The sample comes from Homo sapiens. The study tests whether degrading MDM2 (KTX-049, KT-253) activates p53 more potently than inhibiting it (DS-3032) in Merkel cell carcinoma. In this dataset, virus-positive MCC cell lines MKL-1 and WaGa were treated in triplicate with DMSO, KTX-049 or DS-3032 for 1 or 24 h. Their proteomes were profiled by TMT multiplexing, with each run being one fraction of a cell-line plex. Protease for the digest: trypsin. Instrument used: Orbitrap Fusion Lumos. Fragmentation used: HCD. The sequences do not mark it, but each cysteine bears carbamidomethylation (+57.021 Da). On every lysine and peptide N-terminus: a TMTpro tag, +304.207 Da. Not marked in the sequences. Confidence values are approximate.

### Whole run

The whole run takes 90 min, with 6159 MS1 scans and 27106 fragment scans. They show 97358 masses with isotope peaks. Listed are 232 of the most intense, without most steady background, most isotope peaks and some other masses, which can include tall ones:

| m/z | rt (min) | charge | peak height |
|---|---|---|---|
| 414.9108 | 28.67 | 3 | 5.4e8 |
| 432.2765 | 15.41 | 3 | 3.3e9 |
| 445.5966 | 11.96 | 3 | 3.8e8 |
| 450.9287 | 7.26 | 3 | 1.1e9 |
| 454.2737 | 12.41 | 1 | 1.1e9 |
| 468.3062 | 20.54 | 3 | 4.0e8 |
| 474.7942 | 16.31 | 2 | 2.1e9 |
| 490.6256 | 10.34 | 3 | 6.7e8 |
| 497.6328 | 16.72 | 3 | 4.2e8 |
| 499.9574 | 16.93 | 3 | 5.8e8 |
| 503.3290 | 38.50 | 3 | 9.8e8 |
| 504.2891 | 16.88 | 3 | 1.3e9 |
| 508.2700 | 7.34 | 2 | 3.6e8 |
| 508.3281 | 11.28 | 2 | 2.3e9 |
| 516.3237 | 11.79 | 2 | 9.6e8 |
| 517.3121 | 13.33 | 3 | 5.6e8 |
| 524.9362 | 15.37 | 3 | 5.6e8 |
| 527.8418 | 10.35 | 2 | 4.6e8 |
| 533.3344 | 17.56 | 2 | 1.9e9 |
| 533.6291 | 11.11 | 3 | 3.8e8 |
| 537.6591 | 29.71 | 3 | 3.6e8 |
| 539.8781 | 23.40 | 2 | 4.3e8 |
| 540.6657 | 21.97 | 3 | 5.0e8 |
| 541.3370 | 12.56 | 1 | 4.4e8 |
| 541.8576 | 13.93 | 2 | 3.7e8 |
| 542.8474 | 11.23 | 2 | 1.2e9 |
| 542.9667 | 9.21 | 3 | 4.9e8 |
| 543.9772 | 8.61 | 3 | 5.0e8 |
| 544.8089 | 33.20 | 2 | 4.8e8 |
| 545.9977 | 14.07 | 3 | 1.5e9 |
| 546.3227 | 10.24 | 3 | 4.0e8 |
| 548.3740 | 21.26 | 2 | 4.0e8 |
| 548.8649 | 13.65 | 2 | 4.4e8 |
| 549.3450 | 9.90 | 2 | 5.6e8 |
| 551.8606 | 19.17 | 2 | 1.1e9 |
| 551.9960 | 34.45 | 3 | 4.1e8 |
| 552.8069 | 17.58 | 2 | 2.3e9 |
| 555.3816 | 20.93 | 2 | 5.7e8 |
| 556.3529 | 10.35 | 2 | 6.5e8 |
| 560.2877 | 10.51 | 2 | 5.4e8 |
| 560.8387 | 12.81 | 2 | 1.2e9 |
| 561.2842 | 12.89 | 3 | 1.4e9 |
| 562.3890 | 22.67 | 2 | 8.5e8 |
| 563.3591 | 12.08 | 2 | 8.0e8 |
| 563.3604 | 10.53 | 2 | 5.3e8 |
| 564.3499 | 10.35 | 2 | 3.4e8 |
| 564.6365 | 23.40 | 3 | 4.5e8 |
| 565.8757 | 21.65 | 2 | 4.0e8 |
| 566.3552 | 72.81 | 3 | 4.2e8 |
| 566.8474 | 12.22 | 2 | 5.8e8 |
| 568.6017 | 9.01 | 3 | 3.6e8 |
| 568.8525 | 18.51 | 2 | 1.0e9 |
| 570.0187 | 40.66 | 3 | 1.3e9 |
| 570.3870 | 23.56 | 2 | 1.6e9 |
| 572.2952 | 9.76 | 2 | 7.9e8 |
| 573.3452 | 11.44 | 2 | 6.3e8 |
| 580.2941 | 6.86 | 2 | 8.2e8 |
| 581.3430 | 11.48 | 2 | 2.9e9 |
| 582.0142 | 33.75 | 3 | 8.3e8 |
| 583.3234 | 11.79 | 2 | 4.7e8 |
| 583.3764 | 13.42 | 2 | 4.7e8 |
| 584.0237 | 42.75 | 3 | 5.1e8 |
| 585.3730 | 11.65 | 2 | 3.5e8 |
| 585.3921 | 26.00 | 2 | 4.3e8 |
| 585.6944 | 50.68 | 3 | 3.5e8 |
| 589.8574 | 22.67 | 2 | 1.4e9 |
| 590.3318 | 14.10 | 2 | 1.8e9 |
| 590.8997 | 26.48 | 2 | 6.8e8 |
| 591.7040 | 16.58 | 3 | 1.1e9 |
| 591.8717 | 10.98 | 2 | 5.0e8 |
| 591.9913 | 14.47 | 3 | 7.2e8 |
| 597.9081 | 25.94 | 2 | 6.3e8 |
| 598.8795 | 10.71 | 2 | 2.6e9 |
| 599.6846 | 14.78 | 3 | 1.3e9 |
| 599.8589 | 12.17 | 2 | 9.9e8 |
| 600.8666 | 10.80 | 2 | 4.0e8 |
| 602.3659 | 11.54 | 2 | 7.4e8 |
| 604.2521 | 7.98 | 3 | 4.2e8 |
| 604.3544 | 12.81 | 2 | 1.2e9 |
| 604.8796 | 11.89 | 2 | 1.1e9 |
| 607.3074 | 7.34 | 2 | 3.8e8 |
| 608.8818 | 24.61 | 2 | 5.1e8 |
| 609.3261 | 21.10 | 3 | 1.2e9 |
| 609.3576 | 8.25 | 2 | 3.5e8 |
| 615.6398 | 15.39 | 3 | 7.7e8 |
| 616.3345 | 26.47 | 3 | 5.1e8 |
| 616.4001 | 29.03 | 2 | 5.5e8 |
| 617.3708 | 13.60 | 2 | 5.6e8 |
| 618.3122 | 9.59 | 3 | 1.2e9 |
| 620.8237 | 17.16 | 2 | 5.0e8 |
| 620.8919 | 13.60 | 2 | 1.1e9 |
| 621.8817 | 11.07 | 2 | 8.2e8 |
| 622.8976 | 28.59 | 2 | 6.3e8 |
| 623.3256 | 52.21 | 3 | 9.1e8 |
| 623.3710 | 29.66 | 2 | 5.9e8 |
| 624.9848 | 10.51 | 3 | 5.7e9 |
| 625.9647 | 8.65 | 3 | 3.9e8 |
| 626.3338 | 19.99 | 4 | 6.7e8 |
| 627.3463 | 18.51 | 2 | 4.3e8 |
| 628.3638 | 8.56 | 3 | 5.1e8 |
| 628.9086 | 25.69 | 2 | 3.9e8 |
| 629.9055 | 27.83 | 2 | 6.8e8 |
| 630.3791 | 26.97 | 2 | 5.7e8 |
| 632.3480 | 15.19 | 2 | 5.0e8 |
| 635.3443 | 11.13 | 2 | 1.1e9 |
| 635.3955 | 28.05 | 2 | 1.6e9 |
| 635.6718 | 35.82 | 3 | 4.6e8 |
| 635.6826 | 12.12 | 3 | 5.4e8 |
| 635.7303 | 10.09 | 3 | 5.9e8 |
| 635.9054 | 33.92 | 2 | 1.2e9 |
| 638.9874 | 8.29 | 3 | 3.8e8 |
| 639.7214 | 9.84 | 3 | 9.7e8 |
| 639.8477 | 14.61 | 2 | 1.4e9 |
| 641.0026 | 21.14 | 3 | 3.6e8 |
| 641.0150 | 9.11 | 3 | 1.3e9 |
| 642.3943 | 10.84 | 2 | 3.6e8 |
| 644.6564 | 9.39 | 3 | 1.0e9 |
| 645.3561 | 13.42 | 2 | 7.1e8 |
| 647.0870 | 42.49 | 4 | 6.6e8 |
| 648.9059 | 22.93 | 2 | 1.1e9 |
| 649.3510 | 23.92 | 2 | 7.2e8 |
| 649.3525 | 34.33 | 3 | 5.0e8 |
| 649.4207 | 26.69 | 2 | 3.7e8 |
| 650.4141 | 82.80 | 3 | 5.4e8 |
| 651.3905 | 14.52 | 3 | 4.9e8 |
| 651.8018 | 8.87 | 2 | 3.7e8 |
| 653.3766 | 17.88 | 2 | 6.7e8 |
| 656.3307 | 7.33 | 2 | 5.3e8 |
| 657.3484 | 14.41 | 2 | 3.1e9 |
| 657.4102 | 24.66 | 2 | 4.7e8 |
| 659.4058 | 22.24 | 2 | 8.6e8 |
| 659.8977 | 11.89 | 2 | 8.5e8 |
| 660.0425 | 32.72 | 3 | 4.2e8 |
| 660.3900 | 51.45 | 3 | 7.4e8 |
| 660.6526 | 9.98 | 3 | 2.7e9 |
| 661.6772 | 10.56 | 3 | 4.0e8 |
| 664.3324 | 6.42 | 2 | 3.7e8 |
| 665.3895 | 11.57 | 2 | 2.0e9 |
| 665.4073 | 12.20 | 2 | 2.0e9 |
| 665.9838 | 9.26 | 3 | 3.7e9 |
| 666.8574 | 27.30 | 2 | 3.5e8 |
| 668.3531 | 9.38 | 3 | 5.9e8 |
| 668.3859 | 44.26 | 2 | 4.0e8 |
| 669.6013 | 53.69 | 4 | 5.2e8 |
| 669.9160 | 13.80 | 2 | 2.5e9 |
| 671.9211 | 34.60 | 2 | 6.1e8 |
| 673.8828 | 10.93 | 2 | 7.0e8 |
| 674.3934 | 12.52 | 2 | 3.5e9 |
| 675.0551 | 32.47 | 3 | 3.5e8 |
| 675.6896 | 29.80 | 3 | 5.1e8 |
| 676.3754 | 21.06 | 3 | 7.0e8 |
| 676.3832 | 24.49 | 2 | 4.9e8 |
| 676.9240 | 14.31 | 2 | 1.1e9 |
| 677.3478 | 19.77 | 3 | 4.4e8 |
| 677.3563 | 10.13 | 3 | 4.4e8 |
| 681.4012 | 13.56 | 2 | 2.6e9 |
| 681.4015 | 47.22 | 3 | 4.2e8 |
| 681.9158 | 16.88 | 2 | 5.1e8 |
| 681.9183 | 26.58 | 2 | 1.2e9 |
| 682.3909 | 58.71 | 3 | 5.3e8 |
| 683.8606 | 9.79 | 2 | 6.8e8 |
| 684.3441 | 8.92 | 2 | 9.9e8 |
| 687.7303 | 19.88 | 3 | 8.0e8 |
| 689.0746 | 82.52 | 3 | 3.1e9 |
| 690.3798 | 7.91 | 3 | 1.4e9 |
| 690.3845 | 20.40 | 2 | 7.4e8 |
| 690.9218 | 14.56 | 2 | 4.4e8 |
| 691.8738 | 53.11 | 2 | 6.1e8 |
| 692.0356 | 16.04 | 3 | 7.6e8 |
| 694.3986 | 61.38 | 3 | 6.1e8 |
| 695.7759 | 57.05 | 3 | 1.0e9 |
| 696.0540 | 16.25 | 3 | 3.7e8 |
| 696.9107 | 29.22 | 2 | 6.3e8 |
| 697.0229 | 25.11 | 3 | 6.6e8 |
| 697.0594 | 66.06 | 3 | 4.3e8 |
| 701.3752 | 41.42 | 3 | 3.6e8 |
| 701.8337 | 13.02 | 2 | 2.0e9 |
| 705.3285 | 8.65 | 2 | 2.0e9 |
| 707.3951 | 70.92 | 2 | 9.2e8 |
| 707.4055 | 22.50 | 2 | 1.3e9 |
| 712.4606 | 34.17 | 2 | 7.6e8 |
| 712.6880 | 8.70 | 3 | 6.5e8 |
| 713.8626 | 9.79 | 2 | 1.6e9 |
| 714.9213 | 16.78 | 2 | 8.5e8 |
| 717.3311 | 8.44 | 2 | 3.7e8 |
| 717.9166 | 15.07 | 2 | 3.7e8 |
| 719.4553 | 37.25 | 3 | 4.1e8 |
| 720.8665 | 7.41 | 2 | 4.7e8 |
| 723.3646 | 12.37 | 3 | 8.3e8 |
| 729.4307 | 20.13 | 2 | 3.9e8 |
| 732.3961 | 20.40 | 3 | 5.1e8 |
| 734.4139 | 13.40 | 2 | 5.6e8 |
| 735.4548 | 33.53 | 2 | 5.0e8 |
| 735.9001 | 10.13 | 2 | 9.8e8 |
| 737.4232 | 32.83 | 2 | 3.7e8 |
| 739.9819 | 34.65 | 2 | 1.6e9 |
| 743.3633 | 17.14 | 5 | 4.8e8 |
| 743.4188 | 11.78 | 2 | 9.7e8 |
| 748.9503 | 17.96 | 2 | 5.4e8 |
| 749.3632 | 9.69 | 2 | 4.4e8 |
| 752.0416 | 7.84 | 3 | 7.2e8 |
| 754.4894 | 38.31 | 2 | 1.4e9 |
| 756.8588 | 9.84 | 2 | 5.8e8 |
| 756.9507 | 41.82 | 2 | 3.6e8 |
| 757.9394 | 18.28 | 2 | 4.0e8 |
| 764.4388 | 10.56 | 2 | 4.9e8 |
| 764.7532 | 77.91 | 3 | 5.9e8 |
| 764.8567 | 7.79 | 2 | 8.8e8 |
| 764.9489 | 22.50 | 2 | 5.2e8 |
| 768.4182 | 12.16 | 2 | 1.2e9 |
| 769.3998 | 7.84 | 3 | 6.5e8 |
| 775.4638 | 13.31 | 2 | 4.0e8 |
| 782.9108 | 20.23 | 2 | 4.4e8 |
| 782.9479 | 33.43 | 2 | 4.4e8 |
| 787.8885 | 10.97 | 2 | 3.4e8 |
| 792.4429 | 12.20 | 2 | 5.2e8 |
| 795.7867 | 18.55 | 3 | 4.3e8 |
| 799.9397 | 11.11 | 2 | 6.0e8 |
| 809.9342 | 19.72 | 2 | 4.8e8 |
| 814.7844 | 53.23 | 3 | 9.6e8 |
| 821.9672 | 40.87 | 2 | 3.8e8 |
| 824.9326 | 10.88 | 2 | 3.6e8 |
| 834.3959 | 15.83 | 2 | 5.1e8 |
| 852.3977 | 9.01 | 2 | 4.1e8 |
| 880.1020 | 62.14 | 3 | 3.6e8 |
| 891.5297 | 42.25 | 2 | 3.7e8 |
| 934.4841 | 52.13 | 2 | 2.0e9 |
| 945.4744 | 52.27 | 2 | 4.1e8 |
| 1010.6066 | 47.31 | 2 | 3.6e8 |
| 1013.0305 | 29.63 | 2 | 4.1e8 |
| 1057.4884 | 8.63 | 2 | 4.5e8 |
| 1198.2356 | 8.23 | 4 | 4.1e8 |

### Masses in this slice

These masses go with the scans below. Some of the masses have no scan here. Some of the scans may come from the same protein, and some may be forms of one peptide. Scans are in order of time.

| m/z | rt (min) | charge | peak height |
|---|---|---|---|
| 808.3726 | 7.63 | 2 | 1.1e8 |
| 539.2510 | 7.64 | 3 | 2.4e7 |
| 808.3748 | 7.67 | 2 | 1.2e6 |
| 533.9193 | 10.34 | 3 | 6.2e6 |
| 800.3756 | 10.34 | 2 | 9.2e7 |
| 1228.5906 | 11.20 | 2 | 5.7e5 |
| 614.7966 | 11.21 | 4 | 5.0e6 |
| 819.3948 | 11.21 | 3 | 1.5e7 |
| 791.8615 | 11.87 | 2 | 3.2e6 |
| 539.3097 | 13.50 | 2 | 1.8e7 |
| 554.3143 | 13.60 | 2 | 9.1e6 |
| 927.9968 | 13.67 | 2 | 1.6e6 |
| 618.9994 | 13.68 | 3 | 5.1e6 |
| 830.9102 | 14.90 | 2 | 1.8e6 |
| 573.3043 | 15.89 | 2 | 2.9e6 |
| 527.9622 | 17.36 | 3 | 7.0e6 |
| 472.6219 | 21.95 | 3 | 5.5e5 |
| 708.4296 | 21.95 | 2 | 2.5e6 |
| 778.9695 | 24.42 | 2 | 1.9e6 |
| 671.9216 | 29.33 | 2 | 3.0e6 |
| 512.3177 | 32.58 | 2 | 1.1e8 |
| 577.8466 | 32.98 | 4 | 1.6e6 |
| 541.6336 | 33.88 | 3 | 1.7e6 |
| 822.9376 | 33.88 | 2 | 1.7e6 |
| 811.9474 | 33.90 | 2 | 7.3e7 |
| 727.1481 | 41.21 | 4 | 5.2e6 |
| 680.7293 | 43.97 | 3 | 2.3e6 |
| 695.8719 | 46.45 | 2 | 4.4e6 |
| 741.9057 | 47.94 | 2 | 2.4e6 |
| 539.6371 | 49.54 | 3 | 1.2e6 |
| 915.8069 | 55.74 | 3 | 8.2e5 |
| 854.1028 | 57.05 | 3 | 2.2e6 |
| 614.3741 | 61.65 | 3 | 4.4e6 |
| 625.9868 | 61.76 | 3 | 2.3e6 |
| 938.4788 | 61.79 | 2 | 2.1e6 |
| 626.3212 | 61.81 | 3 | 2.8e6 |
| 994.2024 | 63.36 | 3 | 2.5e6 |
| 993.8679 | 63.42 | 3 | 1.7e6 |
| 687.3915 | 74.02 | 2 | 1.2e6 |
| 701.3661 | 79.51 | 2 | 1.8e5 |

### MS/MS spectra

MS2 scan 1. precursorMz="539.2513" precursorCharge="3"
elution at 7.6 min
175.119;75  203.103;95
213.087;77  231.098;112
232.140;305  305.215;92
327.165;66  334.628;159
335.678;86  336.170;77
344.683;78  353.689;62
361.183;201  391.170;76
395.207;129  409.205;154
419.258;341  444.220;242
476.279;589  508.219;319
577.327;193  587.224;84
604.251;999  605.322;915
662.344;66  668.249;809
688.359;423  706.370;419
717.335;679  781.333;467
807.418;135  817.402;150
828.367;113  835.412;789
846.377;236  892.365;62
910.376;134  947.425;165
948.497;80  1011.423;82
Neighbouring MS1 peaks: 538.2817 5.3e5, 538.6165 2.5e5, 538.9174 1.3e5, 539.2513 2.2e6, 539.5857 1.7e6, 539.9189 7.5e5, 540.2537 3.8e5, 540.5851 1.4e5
Proposed peptide: NGETELCM(ox)EGR [99%]
Annotation:
604.251,y5-CH4SO
605.322,b3
668.249,y5
835.412,b5
717.335,y6-CH4SO
476.279,b2
781.333,y6
688.359,b4-H2O
706.370,b4
419.258,b1
508.219,y4
232.140,y2
444.220,y4-CH4SO
846.377,y7-CH4SO
361.183,y3
577.327,a3
947.425,y8-CH4SO
334.628,y5 2+
817.402,b5-H2O
807.418,a5
910.376,y7
231.098,internal-ET
203.103,internal-ET-CO
305.215,cleaved tag
1011.423,y8
948.497,b6
213.087,internal-ET-H2O
391.170,y6 2+
175.119,y1
892.365,y7-H2O

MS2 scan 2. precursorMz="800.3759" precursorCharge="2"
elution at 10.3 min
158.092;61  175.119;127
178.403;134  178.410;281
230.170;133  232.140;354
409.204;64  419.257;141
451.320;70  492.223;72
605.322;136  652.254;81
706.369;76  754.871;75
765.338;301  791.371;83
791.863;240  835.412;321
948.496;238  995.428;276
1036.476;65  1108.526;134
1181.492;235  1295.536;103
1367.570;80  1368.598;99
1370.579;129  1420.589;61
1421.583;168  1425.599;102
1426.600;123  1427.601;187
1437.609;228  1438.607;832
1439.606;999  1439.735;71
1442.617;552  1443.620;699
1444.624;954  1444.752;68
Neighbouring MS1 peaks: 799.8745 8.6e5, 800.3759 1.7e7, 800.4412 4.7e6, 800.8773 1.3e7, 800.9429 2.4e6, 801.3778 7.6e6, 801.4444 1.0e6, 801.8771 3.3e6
Against scan 1, the neutral mass is about 15.99 Da lighter. The peaks in common include scan 1's b1, b3, b4, b5, b6, y1 and y2. Moved by the same mass: scan 1's y4 to 492.223, y5 to 652.254, y6 to 765.338, y8 to 995.428.
Proposed peptide: NGETELCMEGR [99%]
Annotation:
232.140,y2
835.412,b5
765.338,y6
995.428,y8
791.863,parent-NH3 2+
948.496,b6
1181.492,y10
419.257,b1
605.322,b3
1108.526,b7
175.119,y1
1368.598,b9
791.371,parent-H2O 2+
652.254,y5
706.369,b4
492.223,y4
158.092,y1-NH3

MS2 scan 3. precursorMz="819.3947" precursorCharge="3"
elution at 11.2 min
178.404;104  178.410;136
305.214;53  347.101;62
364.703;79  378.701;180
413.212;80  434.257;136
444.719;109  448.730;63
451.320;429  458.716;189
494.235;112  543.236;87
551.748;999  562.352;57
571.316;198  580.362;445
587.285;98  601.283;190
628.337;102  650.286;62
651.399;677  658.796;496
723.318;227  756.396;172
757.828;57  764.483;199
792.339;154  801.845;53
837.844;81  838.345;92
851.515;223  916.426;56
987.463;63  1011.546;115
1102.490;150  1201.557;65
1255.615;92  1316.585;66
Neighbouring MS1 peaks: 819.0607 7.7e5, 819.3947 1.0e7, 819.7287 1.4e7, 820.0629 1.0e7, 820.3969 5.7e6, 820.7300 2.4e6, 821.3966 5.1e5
Proposed peptide: EHGQCADVDECSLAEK [99%]
Annotation:
551.748,b7 2+
651.399,y3
658.796,b9 2+
580.362,y2
451.320,y1
723.318,b10 2+
851.515,y5
764.483,y4
571.316,b2
601.283,b8 2+
458.716,b5 2+
378.701,b4 2+
756.396,b4
1102.490,b7
434.257,b1
1011.546,y6
494.235,b6 2+
628.337,b3
838.345,b12-H2O 2+ isotope
1255.615,y8
543.236,b7-NH3 2+
837.844,b12-H2O 2+
1316.585,b9
1201.557,b8
987.463,b6
650.286,b9-NH3 2+
347.101,internal-CAD
562.352,y2-H2O
916.426,b5
305.214,cleaved tag

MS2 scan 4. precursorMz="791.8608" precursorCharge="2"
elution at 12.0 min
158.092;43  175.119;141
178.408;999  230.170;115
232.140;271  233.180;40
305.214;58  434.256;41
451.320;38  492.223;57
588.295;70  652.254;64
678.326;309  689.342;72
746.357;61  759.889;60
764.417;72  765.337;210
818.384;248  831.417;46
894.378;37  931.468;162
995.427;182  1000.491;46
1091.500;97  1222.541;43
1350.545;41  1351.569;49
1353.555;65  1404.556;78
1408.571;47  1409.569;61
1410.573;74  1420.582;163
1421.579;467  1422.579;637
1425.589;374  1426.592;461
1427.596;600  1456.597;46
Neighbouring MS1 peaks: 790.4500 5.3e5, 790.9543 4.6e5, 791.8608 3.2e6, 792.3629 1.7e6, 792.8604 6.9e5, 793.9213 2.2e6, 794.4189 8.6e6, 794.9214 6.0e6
Relative to scan 2, the neutral mass is about 17.03 Da lighter. Recurring here: scan 2's y1, y2, y4, y5, y6 and y8. Shifted by that mass: that scan's b3 to 588.295, b4 to 689.342, b5 to 818.384, b6 to 931.468, b7 to 1091.500.
Proposed peptide: N(-nh3)GETELCMEGR [70%]
Annotation:
232.140,y2
818.384,b5
765.337,y6
995.427,y8
931.468,b6
175.119,y1
1091.500,b7
689.342,b4
588.295,b3
652.254,y5
305.214,cleaved tag
492.223,y4
1351.569,b9
1222.541,b8
158.092,y1-NH3
894.378,y7

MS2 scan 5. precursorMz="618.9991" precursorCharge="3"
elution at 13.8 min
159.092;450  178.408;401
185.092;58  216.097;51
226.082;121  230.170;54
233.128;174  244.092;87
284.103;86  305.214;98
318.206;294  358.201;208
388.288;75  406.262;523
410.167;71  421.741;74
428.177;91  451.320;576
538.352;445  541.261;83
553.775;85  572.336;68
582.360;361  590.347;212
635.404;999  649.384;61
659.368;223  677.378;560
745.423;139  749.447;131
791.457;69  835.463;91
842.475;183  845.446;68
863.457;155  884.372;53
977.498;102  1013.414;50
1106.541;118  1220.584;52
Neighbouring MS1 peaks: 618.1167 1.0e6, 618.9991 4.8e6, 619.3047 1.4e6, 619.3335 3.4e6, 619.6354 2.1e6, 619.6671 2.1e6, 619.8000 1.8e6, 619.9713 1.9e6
Proposed peptide: TPSSWNENPSK [99%]
Annotation:
635.404,y3
451.320,y1
677.378,b4
406.262,b1
159.092,imm W
538.352,y2
318.206,y3 2+
659.368,b4-H2O
590.347,b3
863.457,b5
749.447,y4
226.082,internal-NE-H2O
1106.541,b7
977.498,b6
305.214,cleaved tag
835.463,a5
428.177,internal-ENPS
244.092,internal-NE
572.336,b3-H2O
845.446,b5-H2O
649.384,a4
185.092,internal-PS
1220.584,b8
216.097,internal-NE-CO

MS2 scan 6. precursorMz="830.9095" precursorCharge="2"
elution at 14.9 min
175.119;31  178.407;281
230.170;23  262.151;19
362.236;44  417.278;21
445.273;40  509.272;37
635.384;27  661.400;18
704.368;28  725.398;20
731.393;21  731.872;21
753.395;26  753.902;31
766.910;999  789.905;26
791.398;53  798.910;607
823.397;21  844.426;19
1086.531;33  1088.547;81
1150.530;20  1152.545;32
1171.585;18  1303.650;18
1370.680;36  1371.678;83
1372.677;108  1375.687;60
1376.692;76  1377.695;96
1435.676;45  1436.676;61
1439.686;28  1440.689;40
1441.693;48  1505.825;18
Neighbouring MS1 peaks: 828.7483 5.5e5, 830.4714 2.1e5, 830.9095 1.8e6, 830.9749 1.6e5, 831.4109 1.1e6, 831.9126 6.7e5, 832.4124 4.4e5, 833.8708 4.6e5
Proposed peptide: GM(ox)PFGM(ox)GLGNTSR [90%]
Annotation:
798.910,parent-CH4SO 2+
1088.547,y11-CH4SO
362.236,b1
445.273,b2-CH4SO
509.272,b2
1152.545,y11
175.119,y1
704.368,y7
753.395,b4
725.398,a4
262.151,y2
844.426,y9-CH4SO

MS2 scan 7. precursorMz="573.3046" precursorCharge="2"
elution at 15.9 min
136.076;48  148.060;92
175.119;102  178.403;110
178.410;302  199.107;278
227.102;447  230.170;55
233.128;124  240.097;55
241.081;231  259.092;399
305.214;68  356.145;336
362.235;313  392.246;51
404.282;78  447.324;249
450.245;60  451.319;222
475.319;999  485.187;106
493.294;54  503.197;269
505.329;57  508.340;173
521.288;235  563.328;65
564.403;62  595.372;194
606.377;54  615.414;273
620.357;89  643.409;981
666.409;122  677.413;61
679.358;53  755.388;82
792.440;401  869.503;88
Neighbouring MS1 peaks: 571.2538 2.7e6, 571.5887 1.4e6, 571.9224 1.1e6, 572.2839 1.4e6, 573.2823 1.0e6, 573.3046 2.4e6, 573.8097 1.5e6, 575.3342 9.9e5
Proposed peptide: GIPAPEEE [98%]
Annotation:
475.319,b2
643.409,b4
227.102,internal-PE
259.092,y2-H2O
356.145,internal-PEE
362.235,b1
199.107,internal-PE-CO
615.414,a4
503.197,y4
447.324,a2
485.187,y4-H2O
148.060,y1
869.503,b6
305.214,cleaved tag

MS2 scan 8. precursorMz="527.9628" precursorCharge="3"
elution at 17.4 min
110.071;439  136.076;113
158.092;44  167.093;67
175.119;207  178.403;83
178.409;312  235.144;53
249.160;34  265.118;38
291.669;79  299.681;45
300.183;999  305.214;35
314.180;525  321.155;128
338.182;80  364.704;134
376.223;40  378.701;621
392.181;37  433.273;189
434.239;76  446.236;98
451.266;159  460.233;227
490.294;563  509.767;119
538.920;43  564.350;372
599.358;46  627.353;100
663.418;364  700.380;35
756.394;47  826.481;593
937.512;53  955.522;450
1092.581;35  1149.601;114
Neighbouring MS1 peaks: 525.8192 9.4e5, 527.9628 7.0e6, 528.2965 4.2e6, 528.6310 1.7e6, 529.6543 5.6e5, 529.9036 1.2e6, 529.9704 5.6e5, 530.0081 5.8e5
Proposed peptide: QGHEYVILYR [99%]
Annotation:
378.701,b4 2+
826.481,y6
490.294,b2
314.180,b3 2+
955.522,y7
110.071,imm H
564.350,y4
663.418,y5
460.233,b5 2+
175.119,y1
433.273,b1
451.266,y3
321.155,y2-NH3
509.767,b6 2+
1149.601,y9
136.076,imm Y
627.353,b3
338.182,y2
434.239,y3-NH3
937.512,y7-H2O
756.394,b4
599.358,a3
158.092,y1-NH3
376.223,internal-YVI
392.181,internal-EYV
1092.581,y8
305.214,cleaved tag

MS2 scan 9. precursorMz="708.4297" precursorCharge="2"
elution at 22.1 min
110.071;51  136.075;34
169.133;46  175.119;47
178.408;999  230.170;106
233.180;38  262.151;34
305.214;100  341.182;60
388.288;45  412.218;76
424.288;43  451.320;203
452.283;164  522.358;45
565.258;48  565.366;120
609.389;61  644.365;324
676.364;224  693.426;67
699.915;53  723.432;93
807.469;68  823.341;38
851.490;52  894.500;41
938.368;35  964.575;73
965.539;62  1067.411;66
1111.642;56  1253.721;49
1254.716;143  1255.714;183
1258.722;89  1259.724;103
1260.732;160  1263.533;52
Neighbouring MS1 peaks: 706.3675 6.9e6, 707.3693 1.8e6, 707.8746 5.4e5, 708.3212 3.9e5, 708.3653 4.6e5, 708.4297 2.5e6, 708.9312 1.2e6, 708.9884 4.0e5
Proposed peptide: FLQNSAK [99%]
Annotation:
451.320,y1
452.283,b1
565.366,b2
305.214,cleaved tag
723.432,y4
964.575,y6
807.469,b4
693.426,b3
965.539,b6
609.389,y3
699.915,parent-NH3 2+
851.490,y5
522.358,y2
424.288,a1
894.500,b5

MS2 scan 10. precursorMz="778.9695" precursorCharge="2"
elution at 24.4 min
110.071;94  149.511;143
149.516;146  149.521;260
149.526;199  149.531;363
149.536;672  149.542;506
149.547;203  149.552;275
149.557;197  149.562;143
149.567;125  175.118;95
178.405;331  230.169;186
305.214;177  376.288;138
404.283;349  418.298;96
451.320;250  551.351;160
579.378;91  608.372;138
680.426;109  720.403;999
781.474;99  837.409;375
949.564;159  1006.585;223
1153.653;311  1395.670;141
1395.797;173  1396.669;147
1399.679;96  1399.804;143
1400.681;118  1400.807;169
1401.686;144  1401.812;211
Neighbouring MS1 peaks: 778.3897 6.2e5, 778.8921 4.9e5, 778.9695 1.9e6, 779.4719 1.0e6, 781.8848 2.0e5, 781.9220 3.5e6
Proposed peptide: VFGPATTQK [99%]
Annotation:
404.283,b1
1153.653,y8
451.320,y1
1006.585,y7
305.214,cleaved tag
551.351,b2
949.564,y6
376.288,a1
608.372,b3
680.426,y3
781.474,y4
579.378,y2

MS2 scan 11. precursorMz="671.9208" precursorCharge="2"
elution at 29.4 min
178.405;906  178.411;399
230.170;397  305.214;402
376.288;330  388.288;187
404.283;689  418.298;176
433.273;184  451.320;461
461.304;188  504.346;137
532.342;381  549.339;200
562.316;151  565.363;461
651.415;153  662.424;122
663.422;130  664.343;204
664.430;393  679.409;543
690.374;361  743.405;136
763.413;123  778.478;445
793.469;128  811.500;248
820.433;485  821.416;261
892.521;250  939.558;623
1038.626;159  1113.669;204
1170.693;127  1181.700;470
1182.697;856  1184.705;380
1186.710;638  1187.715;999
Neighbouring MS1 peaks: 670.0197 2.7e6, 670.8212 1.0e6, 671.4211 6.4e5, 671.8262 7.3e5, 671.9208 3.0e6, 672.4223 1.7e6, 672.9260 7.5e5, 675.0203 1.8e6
Proposed peptide: VGAFVNK [99%]
Annotation:
404.283,b1
939.558,y6
679.409,b4
565.363,y2
451.320,y1
778.478,b5
305.214,cleaved tag
664.430,y3
532.342,b3
376.288,a1
892.521,b6
811.500,y4
461.304,b2
651.415,a4
504.346,a3

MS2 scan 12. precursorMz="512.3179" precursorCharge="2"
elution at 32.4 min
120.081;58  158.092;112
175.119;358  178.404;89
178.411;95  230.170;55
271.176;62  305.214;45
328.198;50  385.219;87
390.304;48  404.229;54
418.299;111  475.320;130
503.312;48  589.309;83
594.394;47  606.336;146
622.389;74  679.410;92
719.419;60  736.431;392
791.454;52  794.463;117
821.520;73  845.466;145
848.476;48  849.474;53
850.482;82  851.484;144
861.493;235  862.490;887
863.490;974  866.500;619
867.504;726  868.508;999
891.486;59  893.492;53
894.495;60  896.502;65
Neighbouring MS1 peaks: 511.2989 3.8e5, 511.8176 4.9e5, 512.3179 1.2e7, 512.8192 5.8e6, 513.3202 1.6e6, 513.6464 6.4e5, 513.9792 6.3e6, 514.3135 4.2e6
Proposed peptide: LGFGGLR [99%]
Annotation:
736.431,b5
175.119,y1
606.336,y6
475.320,b2
158.092,y1-NH3
418.299,b1
679.410,b4
385.219,y4-NH3
589.309,y6-NH3
622.389,b3
271.176,y2-NH3
120.081,imm F
328.198,y3-NH3
390.304,a1
503.312,parent-H2O 2+
594.394,a3
305.214,cleaved tag

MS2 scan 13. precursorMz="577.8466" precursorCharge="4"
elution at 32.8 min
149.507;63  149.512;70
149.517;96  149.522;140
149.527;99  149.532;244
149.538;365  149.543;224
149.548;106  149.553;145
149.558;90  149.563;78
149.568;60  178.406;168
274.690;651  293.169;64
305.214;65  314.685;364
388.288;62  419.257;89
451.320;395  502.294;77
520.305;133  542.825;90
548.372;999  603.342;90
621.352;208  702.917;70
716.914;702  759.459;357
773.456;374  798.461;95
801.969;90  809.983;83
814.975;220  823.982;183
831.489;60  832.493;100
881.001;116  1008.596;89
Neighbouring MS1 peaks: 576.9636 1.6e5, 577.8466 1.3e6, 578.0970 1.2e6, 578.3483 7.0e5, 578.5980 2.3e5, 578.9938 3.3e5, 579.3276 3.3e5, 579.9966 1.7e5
Proposed peptide: NTTPLPRPPPGLTNPK [99%]
Annotation:
548.372,y2
716.914,b11 2+
274.690,y2 2+
451.320,y1
773.456,b12 2+
814.975,b13-H2O 2+
621.352,b3
823.982,b13 2+
520.305,b2
881.001,b14 2+
603.342,b3-H2O
542.825,b7 2+
419.257,b1
502.294,b2-H2O
305.214,cleaved tag
831.489,b5

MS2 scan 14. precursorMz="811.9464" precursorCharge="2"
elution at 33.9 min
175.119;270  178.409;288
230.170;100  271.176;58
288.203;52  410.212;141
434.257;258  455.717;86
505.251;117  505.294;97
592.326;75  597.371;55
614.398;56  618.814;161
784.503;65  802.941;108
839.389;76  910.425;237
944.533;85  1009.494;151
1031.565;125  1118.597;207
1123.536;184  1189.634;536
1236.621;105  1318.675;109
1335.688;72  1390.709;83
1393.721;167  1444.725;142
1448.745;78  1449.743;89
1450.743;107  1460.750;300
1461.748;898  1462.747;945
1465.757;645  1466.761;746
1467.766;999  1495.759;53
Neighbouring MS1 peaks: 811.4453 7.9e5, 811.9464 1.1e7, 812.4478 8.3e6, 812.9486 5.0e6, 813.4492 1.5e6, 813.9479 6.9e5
Proposed peptide: EASSCAVNLVLR [99%]
Annotation:
1189.634,y11
175.119,y1
434.257,b1
910.425,b6
1118.597,y10
1123.536,b8
1009.494,b7
1031.565,y9
802.941,parent-H2O 2+
1236.621,b9
505.294,b2
944.533,y8
839.389,b5
592.326,b3
1335.688,b10
784.503,y7
271.176,y2-NH3
614.398,y5
597.371,y5-NH3
288.203,y2

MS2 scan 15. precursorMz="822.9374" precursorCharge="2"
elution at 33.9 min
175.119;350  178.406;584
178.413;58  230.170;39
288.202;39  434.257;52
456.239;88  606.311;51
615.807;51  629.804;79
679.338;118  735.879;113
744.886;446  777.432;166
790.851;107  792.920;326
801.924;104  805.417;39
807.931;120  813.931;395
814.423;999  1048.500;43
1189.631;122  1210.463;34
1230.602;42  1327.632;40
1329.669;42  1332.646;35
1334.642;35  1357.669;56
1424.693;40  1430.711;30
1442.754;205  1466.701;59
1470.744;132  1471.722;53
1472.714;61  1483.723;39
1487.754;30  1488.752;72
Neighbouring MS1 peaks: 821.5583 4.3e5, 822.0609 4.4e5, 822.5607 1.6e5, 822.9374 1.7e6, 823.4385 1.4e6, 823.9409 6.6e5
Proposed peptide: EASSCAVNLVLR + a sodium ion in place of a proton (+21.982 Da) (site open) [30%]
Annotation:
814.423,parent-NH3 2+
813.931,parent-H2O 2+
175.119,y1
1442.754,a11
1470.744,b11
1189.631,y11
456.239,b1
1357.669,b10
1329.669,a10
288.202,y2

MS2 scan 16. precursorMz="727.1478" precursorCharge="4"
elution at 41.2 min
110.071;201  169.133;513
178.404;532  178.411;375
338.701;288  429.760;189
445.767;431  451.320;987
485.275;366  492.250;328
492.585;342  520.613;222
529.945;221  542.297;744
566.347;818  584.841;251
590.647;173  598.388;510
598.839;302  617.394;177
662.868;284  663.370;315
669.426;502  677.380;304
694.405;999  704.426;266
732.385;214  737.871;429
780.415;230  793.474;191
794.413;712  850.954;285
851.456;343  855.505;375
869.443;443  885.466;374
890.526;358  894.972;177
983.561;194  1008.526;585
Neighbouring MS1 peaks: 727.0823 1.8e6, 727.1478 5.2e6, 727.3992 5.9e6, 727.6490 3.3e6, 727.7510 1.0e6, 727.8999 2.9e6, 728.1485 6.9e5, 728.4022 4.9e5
Proposed peptide: PSENHPLHNSGLLSLDPVQDK [99%]
Annotation:
694.405,y3
451.320,y1
566.347,y2
794.413,b12 2+
1008.526,b16 2+
869.443,b5
445.767,y5 2+
737.871,b11 2+
885.466,b14-H2O 2+
890.526,y5
851.456,b13 2+ isotope
492.585,b11 3+ isotope
492.250,b11 3+
677.380,y3-NH3
338.701,y3-H2O 2+
850.954,b13 2+
529.945,b12 3+
732.385,b4
110.071,imm H
793.474,y4

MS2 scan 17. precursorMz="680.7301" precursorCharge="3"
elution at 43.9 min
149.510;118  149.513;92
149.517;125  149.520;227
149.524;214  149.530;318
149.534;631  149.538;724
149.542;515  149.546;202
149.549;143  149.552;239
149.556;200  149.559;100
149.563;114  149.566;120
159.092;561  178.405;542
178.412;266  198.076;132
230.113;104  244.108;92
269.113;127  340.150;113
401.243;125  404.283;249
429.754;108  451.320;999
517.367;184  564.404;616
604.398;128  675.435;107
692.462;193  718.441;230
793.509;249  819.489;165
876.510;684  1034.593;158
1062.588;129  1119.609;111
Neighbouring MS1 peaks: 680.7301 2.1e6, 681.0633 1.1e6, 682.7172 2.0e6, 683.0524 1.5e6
Proposed peptide: VLSNTGWGQTQIK [99%]
Annotation:
451.320,y1
876.510,b6
564.404,y2
159.092,imm W
404.283,b1
793.509,y4
718.441,b4
692.462,y3
517.367,b2
819.489,b5
1034.593,a7
1062.588,b7
604.398,b3
1119.609,b8
675.435,y3-NH3
230.113,internal-QT
244.108,internal-GW

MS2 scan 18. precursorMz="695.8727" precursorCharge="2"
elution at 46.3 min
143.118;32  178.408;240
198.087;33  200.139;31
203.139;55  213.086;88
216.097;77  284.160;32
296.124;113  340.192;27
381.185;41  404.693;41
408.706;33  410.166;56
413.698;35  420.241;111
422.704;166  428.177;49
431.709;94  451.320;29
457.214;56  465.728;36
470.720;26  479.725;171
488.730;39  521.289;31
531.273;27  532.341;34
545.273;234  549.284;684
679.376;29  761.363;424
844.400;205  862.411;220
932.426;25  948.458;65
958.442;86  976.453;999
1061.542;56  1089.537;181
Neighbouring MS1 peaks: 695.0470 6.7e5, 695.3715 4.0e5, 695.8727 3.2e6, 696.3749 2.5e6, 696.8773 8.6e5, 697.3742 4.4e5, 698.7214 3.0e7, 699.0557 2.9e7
Proposed peptide: DEPDTNLVAL [99%]
Annotation:
976.453,b6
549.284,b2
761.363,b4
862.411,b5
844.400,b5-H2O
1089.537,b7
420.241,b1
213.086,internal-PD
958.442,b6-H2O
216.097,internal-TN
948.458,a6
1061.542,a7
203.139,y2
428.177,internal-PDTN
198.087,internal-TN-H2O
521.289,a2
531.273,b2-H2O

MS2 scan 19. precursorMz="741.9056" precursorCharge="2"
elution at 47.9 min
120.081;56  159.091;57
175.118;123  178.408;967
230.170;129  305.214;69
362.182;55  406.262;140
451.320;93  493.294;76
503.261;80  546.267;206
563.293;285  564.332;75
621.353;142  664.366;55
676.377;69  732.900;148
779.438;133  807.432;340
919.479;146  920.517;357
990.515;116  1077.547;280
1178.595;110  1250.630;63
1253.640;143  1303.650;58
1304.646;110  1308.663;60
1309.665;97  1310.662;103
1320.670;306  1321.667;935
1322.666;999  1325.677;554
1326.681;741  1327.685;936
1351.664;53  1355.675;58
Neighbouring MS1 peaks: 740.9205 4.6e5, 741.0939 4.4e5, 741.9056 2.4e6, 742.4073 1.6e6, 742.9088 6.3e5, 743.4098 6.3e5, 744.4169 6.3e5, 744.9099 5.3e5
Proposed peptide: TSAGWLPSFGR [99%]
Annotation:
920.517,b6
807.432,b5
563.293,y5
1077.547,y10
546.267,y5-NH3
732.900,parent-H2O 2+
919.479,y8
621.353,b4
406.262,b1
779.438,a5
175.118,y1
990.515,y9
493.294,b2
564.332,b3
305.214,cleaved tag
676.377,y6
159.091,imm W
120.081,imm F
362.182,y3-NH3

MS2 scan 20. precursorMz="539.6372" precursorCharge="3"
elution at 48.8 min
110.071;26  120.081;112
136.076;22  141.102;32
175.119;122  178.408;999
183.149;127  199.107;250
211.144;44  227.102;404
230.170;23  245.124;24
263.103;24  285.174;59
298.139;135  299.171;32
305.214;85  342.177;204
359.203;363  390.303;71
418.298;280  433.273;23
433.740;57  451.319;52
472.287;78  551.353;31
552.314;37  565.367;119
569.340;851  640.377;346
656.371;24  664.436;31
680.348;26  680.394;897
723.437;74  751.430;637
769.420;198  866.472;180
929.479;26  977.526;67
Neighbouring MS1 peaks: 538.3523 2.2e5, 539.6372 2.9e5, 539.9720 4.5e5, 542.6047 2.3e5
Proposed peptide: LFDAPEAPLPSR [99%]
Annotation:
680.394,b3
569.340,y5
751.430,b4
227.102,internal-PE
359.203,y3
640.377,y6
418.298,b1
199.107,internal-PE-CO
342.177,y3-NH3
769.420,y7
866.472,y8
298.139,internal-APE
183.149,internal-PL-CO
175.119,y1
565.367,b2
120.081,imm F
305.214,cleaved tag
472.287,y4
723.437,a4
390.303,a1
977.526,b6
285.174,y5 2+
433.740,y8 2+
211.144,internal-PL
552.314,y5-NH3
263.103,internal-FD
245.124,y2-NH3

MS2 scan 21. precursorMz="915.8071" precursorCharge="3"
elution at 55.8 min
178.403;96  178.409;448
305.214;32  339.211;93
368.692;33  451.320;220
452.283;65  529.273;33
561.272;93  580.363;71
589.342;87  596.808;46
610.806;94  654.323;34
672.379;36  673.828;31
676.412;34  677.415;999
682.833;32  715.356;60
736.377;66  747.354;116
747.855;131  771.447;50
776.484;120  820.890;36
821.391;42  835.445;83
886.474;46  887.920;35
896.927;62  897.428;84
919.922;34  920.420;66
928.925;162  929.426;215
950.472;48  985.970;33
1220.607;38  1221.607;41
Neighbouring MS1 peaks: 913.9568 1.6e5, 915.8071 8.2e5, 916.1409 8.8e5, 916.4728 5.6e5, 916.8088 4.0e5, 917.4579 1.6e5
Proposed peptide: FHM(ox)VDGNVSGEFTDLVPEK [99%]
Annotation:
677.415,y3
451.320,y1
929.426,b14 2+ isotope
928.925,b14 2+
747.855,b11 2+ isotope
776.484,y4
747.354,b11 2+
610.806,b8 2+
339.211,y3 2+
561.272,b7 2+
589.342,b2
835.445,b4
580.363,y2
920.420,b14-NH3 2+
736.377,b3
452.283,b1
771.447,b4-CH4SO
950.472,b5
886.474,b5-CH4SO
821.391,b12 2+ isotope
1221.607,b8 isotope
1220.607,b8
820.890,b12 2+
672.379,b3-CH4SO
919.922,b14-H2O 2+
654.323,b9 2+
368.692,b3 2+
305.214,cleaved tag
682.833,b10 2+
673.828,b10-H2O 2+

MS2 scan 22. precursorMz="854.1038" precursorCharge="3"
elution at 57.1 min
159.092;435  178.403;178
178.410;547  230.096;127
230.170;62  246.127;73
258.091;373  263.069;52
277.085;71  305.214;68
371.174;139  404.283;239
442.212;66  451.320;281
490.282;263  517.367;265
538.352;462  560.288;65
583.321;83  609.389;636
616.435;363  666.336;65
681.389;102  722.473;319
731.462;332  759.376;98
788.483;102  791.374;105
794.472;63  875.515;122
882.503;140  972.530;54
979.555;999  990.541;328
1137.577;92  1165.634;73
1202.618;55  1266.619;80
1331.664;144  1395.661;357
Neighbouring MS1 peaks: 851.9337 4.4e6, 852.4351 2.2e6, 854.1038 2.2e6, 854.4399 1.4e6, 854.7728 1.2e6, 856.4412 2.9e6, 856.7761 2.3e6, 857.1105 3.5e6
Proposed peptide: VIVDGSDM(ox)EEWPCIASK [99%]
Annotation:
979.555,y6
609.389,y3
538.352,y2
159.092,imm W
258.091,internal-PC
616.435,b3
1395.661,b10
731.462,b4
990.541,b7
722.473,y4
451.320,y1
517.367,b2
490.282,y6 2+
404.283,b1
1331.664,b10-CH4SO
882.503,y5
371.174,internal-PCI
230.096,internal-PC-CO
875.515,b6
788.483,b5
1137.577,b8
583.321,y7 2+
1266.619,b9
1165.634,y7
277.085,internal-M(ox)E
305.214,cleaved tag
442.212,internal-PCIA
1202.618,b9-CH4SO
972.530,b7-H2O
263.069,internal-DM(ox)

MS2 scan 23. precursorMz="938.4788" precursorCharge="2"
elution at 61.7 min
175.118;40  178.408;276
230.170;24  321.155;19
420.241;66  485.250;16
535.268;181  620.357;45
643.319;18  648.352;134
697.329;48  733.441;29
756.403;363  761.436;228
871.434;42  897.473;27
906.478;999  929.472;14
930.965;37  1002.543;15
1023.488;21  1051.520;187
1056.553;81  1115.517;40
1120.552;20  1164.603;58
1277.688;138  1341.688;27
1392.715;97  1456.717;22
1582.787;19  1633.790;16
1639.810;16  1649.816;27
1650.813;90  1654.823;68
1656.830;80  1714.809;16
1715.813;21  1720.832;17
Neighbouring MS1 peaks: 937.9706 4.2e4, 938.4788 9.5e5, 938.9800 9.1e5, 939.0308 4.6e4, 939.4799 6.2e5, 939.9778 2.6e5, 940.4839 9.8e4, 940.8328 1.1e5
Proposed peptide: DDILPM(ox)DLGTFYR [99%]
Annotation:
906.478,parent-CH4SO 2+
756.403,y6
761.436,b4
1051.520,y9-CH4SO
535.268,b2
1277.688,y11-CH4SO
648.352,b3
1392.715,y12-CH4SO
1056.553,b7-CH4SO
420.241,b1
1164.603,y10-CH4SO
620.357,a3
871.434,y7
1115.517,y9
175.118,y1
733.441,a4
1341.688,y11
1456.717,y12
1120.552,b7
321.155,y2-NH3
643.319,y5
485.250,y3
929.472,parent-H2O 2+

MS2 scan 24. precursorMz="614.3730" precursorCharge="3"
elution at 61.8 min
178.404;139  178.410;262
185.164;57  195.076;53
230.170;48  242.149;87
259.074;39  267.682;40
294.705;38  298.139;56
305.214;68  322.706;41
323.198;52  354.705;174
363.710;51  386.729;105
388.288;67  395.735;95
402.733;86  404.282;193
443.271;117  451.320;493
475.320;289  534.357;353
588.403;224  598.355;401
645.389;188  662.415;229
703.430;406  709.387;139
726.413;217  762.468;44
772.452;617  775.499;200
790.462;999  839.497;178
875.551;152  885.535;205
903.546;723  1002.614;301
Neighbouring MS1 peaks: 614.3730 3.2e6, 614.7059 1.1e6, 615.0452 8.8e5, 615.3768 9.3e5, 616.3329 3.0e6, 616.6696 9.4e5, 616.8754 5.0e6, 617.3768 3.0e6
Proposed peptide: VALDSLVLQM(ox)K [99%]
Annotation:
790.462,b5
903.546,b6
772.452,b5-H2O
451.320,y1
703.430,b4
598.355,y2
534.357,y2-CH4SO
1002.614,b7
475.320,b2
662.415,y3-CH4SO
588.403,b3
726.413,y3
885.535,b6-H2O
775.499,y4-CH4SO
404.282,b1
839.497,y4
875.551,a6
709.387,y3-NH3
242.149,internal-LQ
305.214,cleaved tag
363.710,y3 2+
762.468,a5

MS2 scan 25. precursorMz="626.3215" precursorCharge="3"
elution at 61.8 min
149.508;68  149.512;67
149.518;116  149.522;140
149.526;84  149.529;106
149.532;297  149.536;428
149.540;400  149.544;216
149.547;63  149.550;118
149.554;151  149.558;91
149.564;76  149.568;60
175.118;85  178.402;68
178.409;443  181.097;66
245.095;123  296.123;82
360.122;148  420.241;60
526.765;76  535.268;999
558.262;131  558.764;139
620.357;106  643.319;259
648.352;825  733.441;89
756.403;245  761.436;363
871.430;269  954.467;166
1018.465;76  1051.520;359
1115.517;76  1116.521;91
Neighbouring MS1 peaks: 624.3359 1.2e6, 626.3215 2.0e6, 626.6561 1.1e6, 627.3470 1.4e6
Proposed peptide: DDILPM(ox)DLGTFYR isolated at M+1 [99%]
Annotation:
535.268,b2
648.352,b3
761.436,b4
1051.520,y9-CH4SO
871.430,y7
643.319,y5
756.403,y6
954.467,y8-CH4SO
360.122,internal-PM(ox)D
558.764,y9 2+ isotope
558.262,y9 2+
245.095,internal-PM(ox)
620.357,a3
1116.521,y9 isotope
733.441,a4
175.118,y1
1115.517,y9
1018.465,y8
420.241,b1

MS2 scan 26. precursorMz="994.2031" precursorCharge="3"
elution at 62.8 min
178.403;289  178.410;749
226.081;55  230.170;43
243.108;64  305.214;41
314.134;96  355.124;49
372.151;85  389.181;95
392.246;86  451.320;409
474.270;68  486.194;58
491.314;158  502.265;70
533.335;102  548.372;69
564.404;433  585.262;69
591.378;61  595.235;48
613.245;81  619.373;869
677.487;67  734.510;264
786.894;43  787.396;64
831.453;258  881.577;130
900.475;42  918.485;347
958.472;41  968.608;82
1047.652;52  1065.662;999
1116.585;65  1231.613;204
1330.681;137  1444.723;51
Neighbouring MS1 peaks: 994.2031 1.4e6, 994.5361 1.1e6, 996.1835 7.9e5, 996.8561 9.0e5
Proposed peptide: SVQPDSPTDVNQENVPSFGILK isolated at M+1 [98%]
Annotation:
1065.662,y7
619.373,b3
564.404,y2
451.320,y1
918.485,b6
734.510,y4
831.453,b5
1231.613,b9
491.314,b2
1330.681,b10
881.577,y5
533.335,y7 2+
314.134,internal-PTD
389.181,internal-PSFG
392.246,b1
372.151,internal-NQE
968.608,y6
613.245,internal-PDSPTD
502.265,internal-PSFGI
677.487,y3
1116.585,b8
243.108,internal-NQ
591.378,a3
486.194,internal-NQEN
1047.652,y7-H2O
1444.723,b11
900.475,b6-H2O
305.214,cleaved tag

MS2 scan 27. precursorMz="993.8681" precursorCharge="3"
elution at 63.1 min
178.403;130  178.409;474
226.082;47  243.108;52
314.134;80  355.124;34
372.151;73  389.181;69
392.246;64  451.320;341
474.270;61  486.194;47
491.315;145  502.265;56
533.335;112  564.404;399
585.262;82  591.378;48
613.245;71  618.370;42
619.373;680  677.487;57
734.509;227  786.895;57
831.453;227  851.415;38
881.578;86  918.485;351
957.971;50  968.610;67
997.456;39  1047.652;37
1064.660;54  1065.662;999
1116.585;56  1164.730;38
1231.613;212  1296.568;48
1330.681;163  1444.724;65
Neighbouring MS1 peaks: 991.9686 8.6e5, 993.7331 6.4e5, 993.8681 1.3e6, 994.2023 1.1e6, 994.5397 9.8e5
Proposed peptide: SVQPDSPTDVNQENVPSFGILK [99%]
Annotation:
1065.662,y7
619.373,b3
564.404,y2
918.485,b6
451.320,y1
831.453,b5
734.509,y4
1231.613,b9
1330.681,b10
491.315,b2
533.335,y7 2+
881.578,y5
314.134,internal-PTD
372.151,internal-NQE
613.245,internal-PDSPTD
389.181,internal-PSFG
968.610,y6
1444.724,b11
392.246,b1
677.487,y3
1116.585,b8
502.265,internal-PSFGI
243.108,internal-NQ
591.378,a3
486.194,internal-NQEN
1164.730,y8
1047.652,y7-H2O

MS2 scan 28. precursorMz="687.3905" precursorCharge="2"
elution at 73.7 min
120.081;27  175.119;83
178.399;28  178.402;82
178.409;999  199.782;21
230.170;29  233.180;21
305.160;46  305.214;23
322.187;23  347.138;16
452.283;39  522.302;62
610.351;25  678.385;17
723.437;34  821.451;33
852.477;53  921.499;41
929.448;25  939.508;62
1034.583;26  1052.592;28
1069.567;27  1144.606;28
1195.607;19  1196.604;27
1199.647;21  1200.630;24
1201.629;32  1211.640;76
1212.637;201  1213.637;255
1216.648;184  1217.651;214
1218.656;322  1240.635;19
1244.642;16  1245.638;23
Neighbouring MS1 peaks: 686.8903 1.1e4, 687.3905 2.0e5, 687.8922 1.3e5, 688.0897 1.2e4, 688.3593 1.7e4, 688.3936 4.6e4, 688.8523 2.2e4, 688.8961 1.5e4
Proposed peptide: FTGLESIFR [99%]
Annotation:
175.119,y1
522.302,y4
939.508,b6
852.477,b5
305.160,y2-NH3
921.499,b6-H2O
452.283,b1
723.437,b4
821.451,y7
1052.592,b7
120.081,imm F
1034.583,b7-H2O
610.351,b3
322.187,y2
305.214,cleaved tag
678.385,parent-H2O 2+

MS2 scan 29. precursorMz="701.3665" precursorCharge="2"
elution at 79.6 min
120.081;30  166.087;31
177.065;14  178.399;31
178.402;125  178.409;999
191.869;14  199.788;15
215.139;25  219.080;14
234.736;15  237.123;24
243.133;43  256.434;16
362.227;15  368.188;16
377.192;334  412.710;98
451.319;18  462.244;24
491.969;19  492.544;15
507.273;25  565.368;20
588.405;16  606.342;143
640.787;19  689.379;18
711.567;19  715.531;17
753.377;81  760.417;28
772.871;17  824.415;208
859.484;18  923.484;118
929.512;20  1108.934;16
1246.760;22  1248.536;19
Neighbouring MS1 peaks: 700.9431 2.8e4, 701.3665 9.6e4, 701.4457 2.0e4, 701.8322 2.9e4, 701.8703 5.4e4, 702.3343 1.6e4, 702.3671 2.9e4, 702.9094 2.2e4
Proposed peptide: DSVM(ox)AVLEAF [99%]
Annotation:
824.415,b5
606.342,b3
923.484,b6
753.377,b4
166.087,y1
120.081,imm F
760.417,b5-CH4SO
507.273,b2
237.123,y2
689.379,b4-CH4SO
859.484,b6-CH4SO

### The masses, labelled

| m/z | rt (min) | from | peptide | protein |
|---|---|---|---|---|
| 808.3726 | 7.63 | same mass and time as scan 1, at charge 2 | NGETELCM(ox)EGR | AHSA1 |
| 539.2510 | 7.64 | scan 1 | NGETELCM(ox)EGR | AHSA1 |
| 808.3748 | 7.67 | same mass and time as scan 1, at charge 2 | NGETELCM(ox)EGR | AHSA1 |
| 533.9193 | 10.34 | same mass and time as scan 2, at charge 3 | NGETELCMEGR | AHSA1 |
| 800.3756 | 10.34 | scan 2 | NGETELCMEGR | AHSA1 |
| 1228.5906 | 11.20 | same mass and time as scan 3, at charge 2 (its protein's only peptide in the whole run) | EHGQCADVDECSLAEK | CRELD2 (rests on one peptide) |
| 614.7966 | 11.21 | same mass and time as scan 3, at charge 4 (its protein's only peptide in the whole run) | EHGQCADVDECSLAEK | CRELD2 (rests on one peptide) |
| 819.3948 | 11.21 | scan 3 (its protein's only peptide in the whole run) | EHGQCADVDECSLAEK | CRELD2 (rests on one peptide) |
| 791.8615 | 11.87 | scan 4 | N(-nh3)GETELCMEGR (uncertain) | AHSA1, if the peptide is right |
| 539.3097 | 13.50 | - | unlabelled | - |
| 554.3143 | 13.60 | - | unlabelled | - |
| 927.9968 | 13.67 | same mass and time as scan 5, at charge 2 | TPSSWNENPSK | TNRC6B |
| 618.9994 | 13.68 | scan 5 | TPSSWNENPSK | TNRC6B |
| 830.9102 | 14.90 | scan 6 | GM(ox)PFGM(ox)GLGNTSR | TNRC6B |
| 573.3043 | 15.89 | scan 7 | GIPAPEEE | AHSA1 |
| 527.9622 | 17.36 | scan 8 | QGHEYVILYR | ATG13 |
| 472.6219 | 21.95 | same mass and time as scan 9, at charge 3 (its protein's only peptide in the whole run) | FLQNSAK | ICE2 (rests on one peptide) |
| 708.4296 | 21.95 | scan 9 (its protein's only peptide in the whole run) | FLQNSAK | ICE2 (rests on one peptide) |
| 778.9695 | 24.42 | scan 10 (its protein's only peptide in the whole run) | VFGPATTQK | KIF20B (rests on one peptide) |
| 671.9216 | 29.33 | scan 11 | VGAFVNK | ATG13 |
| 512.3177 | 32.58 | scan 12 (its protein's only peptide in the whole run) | LGFGGLR | PDXP (rests on one peptide) |
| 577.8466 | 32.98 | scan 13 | NTTPLPRPPPGLTNPK | TNRC6B |
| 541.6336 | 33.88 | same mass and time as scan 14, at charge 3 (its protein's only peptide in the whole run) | EASSCAVNLVLR | STK39 (rests on one peptide) |
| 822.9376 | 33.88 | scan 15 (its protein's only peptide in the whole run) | EASSCAVNLVLR and a sodium ion in place of a proton (+21.982 Da), position not fixed by the fragments (only a guess) | STK39, if the peptide is right (rests on one peptide) |
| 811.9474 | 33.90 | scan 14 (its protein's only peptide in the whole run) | EASSCAVNLVLR | STK39 (rests on one peptide) |
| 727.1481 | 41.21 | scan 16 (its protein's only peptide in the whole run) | PSENHPLHNSGLLSLDPVQDK | MED27 (rests on one peptide) |
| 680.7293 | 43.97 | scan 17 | VLSNTGWGQTQIK | TNRC6B |
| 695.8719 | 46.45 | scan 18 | DEPDTNLVAL | AHSA1 |
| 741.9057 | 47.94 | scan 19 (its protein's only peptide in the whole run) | TSAGWLPSFGR | CENATAC (rests on one peptide) |
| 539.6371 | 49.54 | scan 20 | LFDAPEAPLPSR | MTOR |
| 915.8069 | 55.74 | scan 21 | FHM(ox)VDGNVSGEFTDLVPEK | AHSA1 |
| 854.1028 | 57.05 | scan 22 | VIVDGSDM(ox)EEWPCIASK | TNRC6B |
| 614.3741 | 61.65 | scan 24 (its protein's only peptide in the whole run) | VALDSLVLQM(ox)K | DHX34 (rests on one peptide) |
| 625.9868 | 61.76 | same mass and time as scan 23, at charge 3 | DDILPM(ox)DLGTFYR | ATG13 |
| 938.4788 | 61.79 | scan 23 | DDILPM(ox)DLGTFYR | ATG13 |
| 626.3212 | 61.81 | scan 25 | DDILPM(ox)DLGTFYR isolated at M+1 | ATG13 |
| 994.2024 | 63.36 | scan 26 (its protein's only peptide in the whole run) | SVQPDSPTDVNQENVPSFGILK isolated at M+1 | TAC3 (rests on one peptide) |
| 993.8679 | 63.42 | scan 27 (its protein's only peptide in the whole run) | SVQPDSPTDVNQENVPSFGILK | TAC3 (rests on one peptide) |
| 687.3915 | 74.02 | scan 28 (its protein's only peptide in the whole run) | FTGLESIFR | PTGR3 (rests on one peptide) |
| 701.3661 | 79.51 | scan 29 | DSVM(ox)AVLEAF | MTOR |

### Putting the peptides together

- Scans 1, 2, 7, 18 and 21: 4 peptides of Activator of 90 kDa heat shock protein ATPase homolog 1 (AHSA1, O95433). These scans cover residues 126-135, 250-268 and 295-313 of its 338 residues. Scan 4 may belong here too.
- Scans 5, 6, 13, 17 and 22: 5 peptides of Trinucleotide repeat-containing gene 6B protein (TNRC6B, Q9UPQ9). These scans cover residues 190-206, 393-405, 617-629, 718-728 and 1594-1609 of its 1833 residues.
- Scans 8, 11, 23 and 25: 3 peptides of Autophagy-related protein 13 (ATG13, O75143). These scans cover residues 144-153, 374-380 and 456-468 of its 517 residues.
- Scans 20 and 29: 2 peptides of Serine/threonine-protein kinase mTOR (MTOR, P42345). These scans cover residues 1121-1132 and 2412-2421 of its 2549 residues.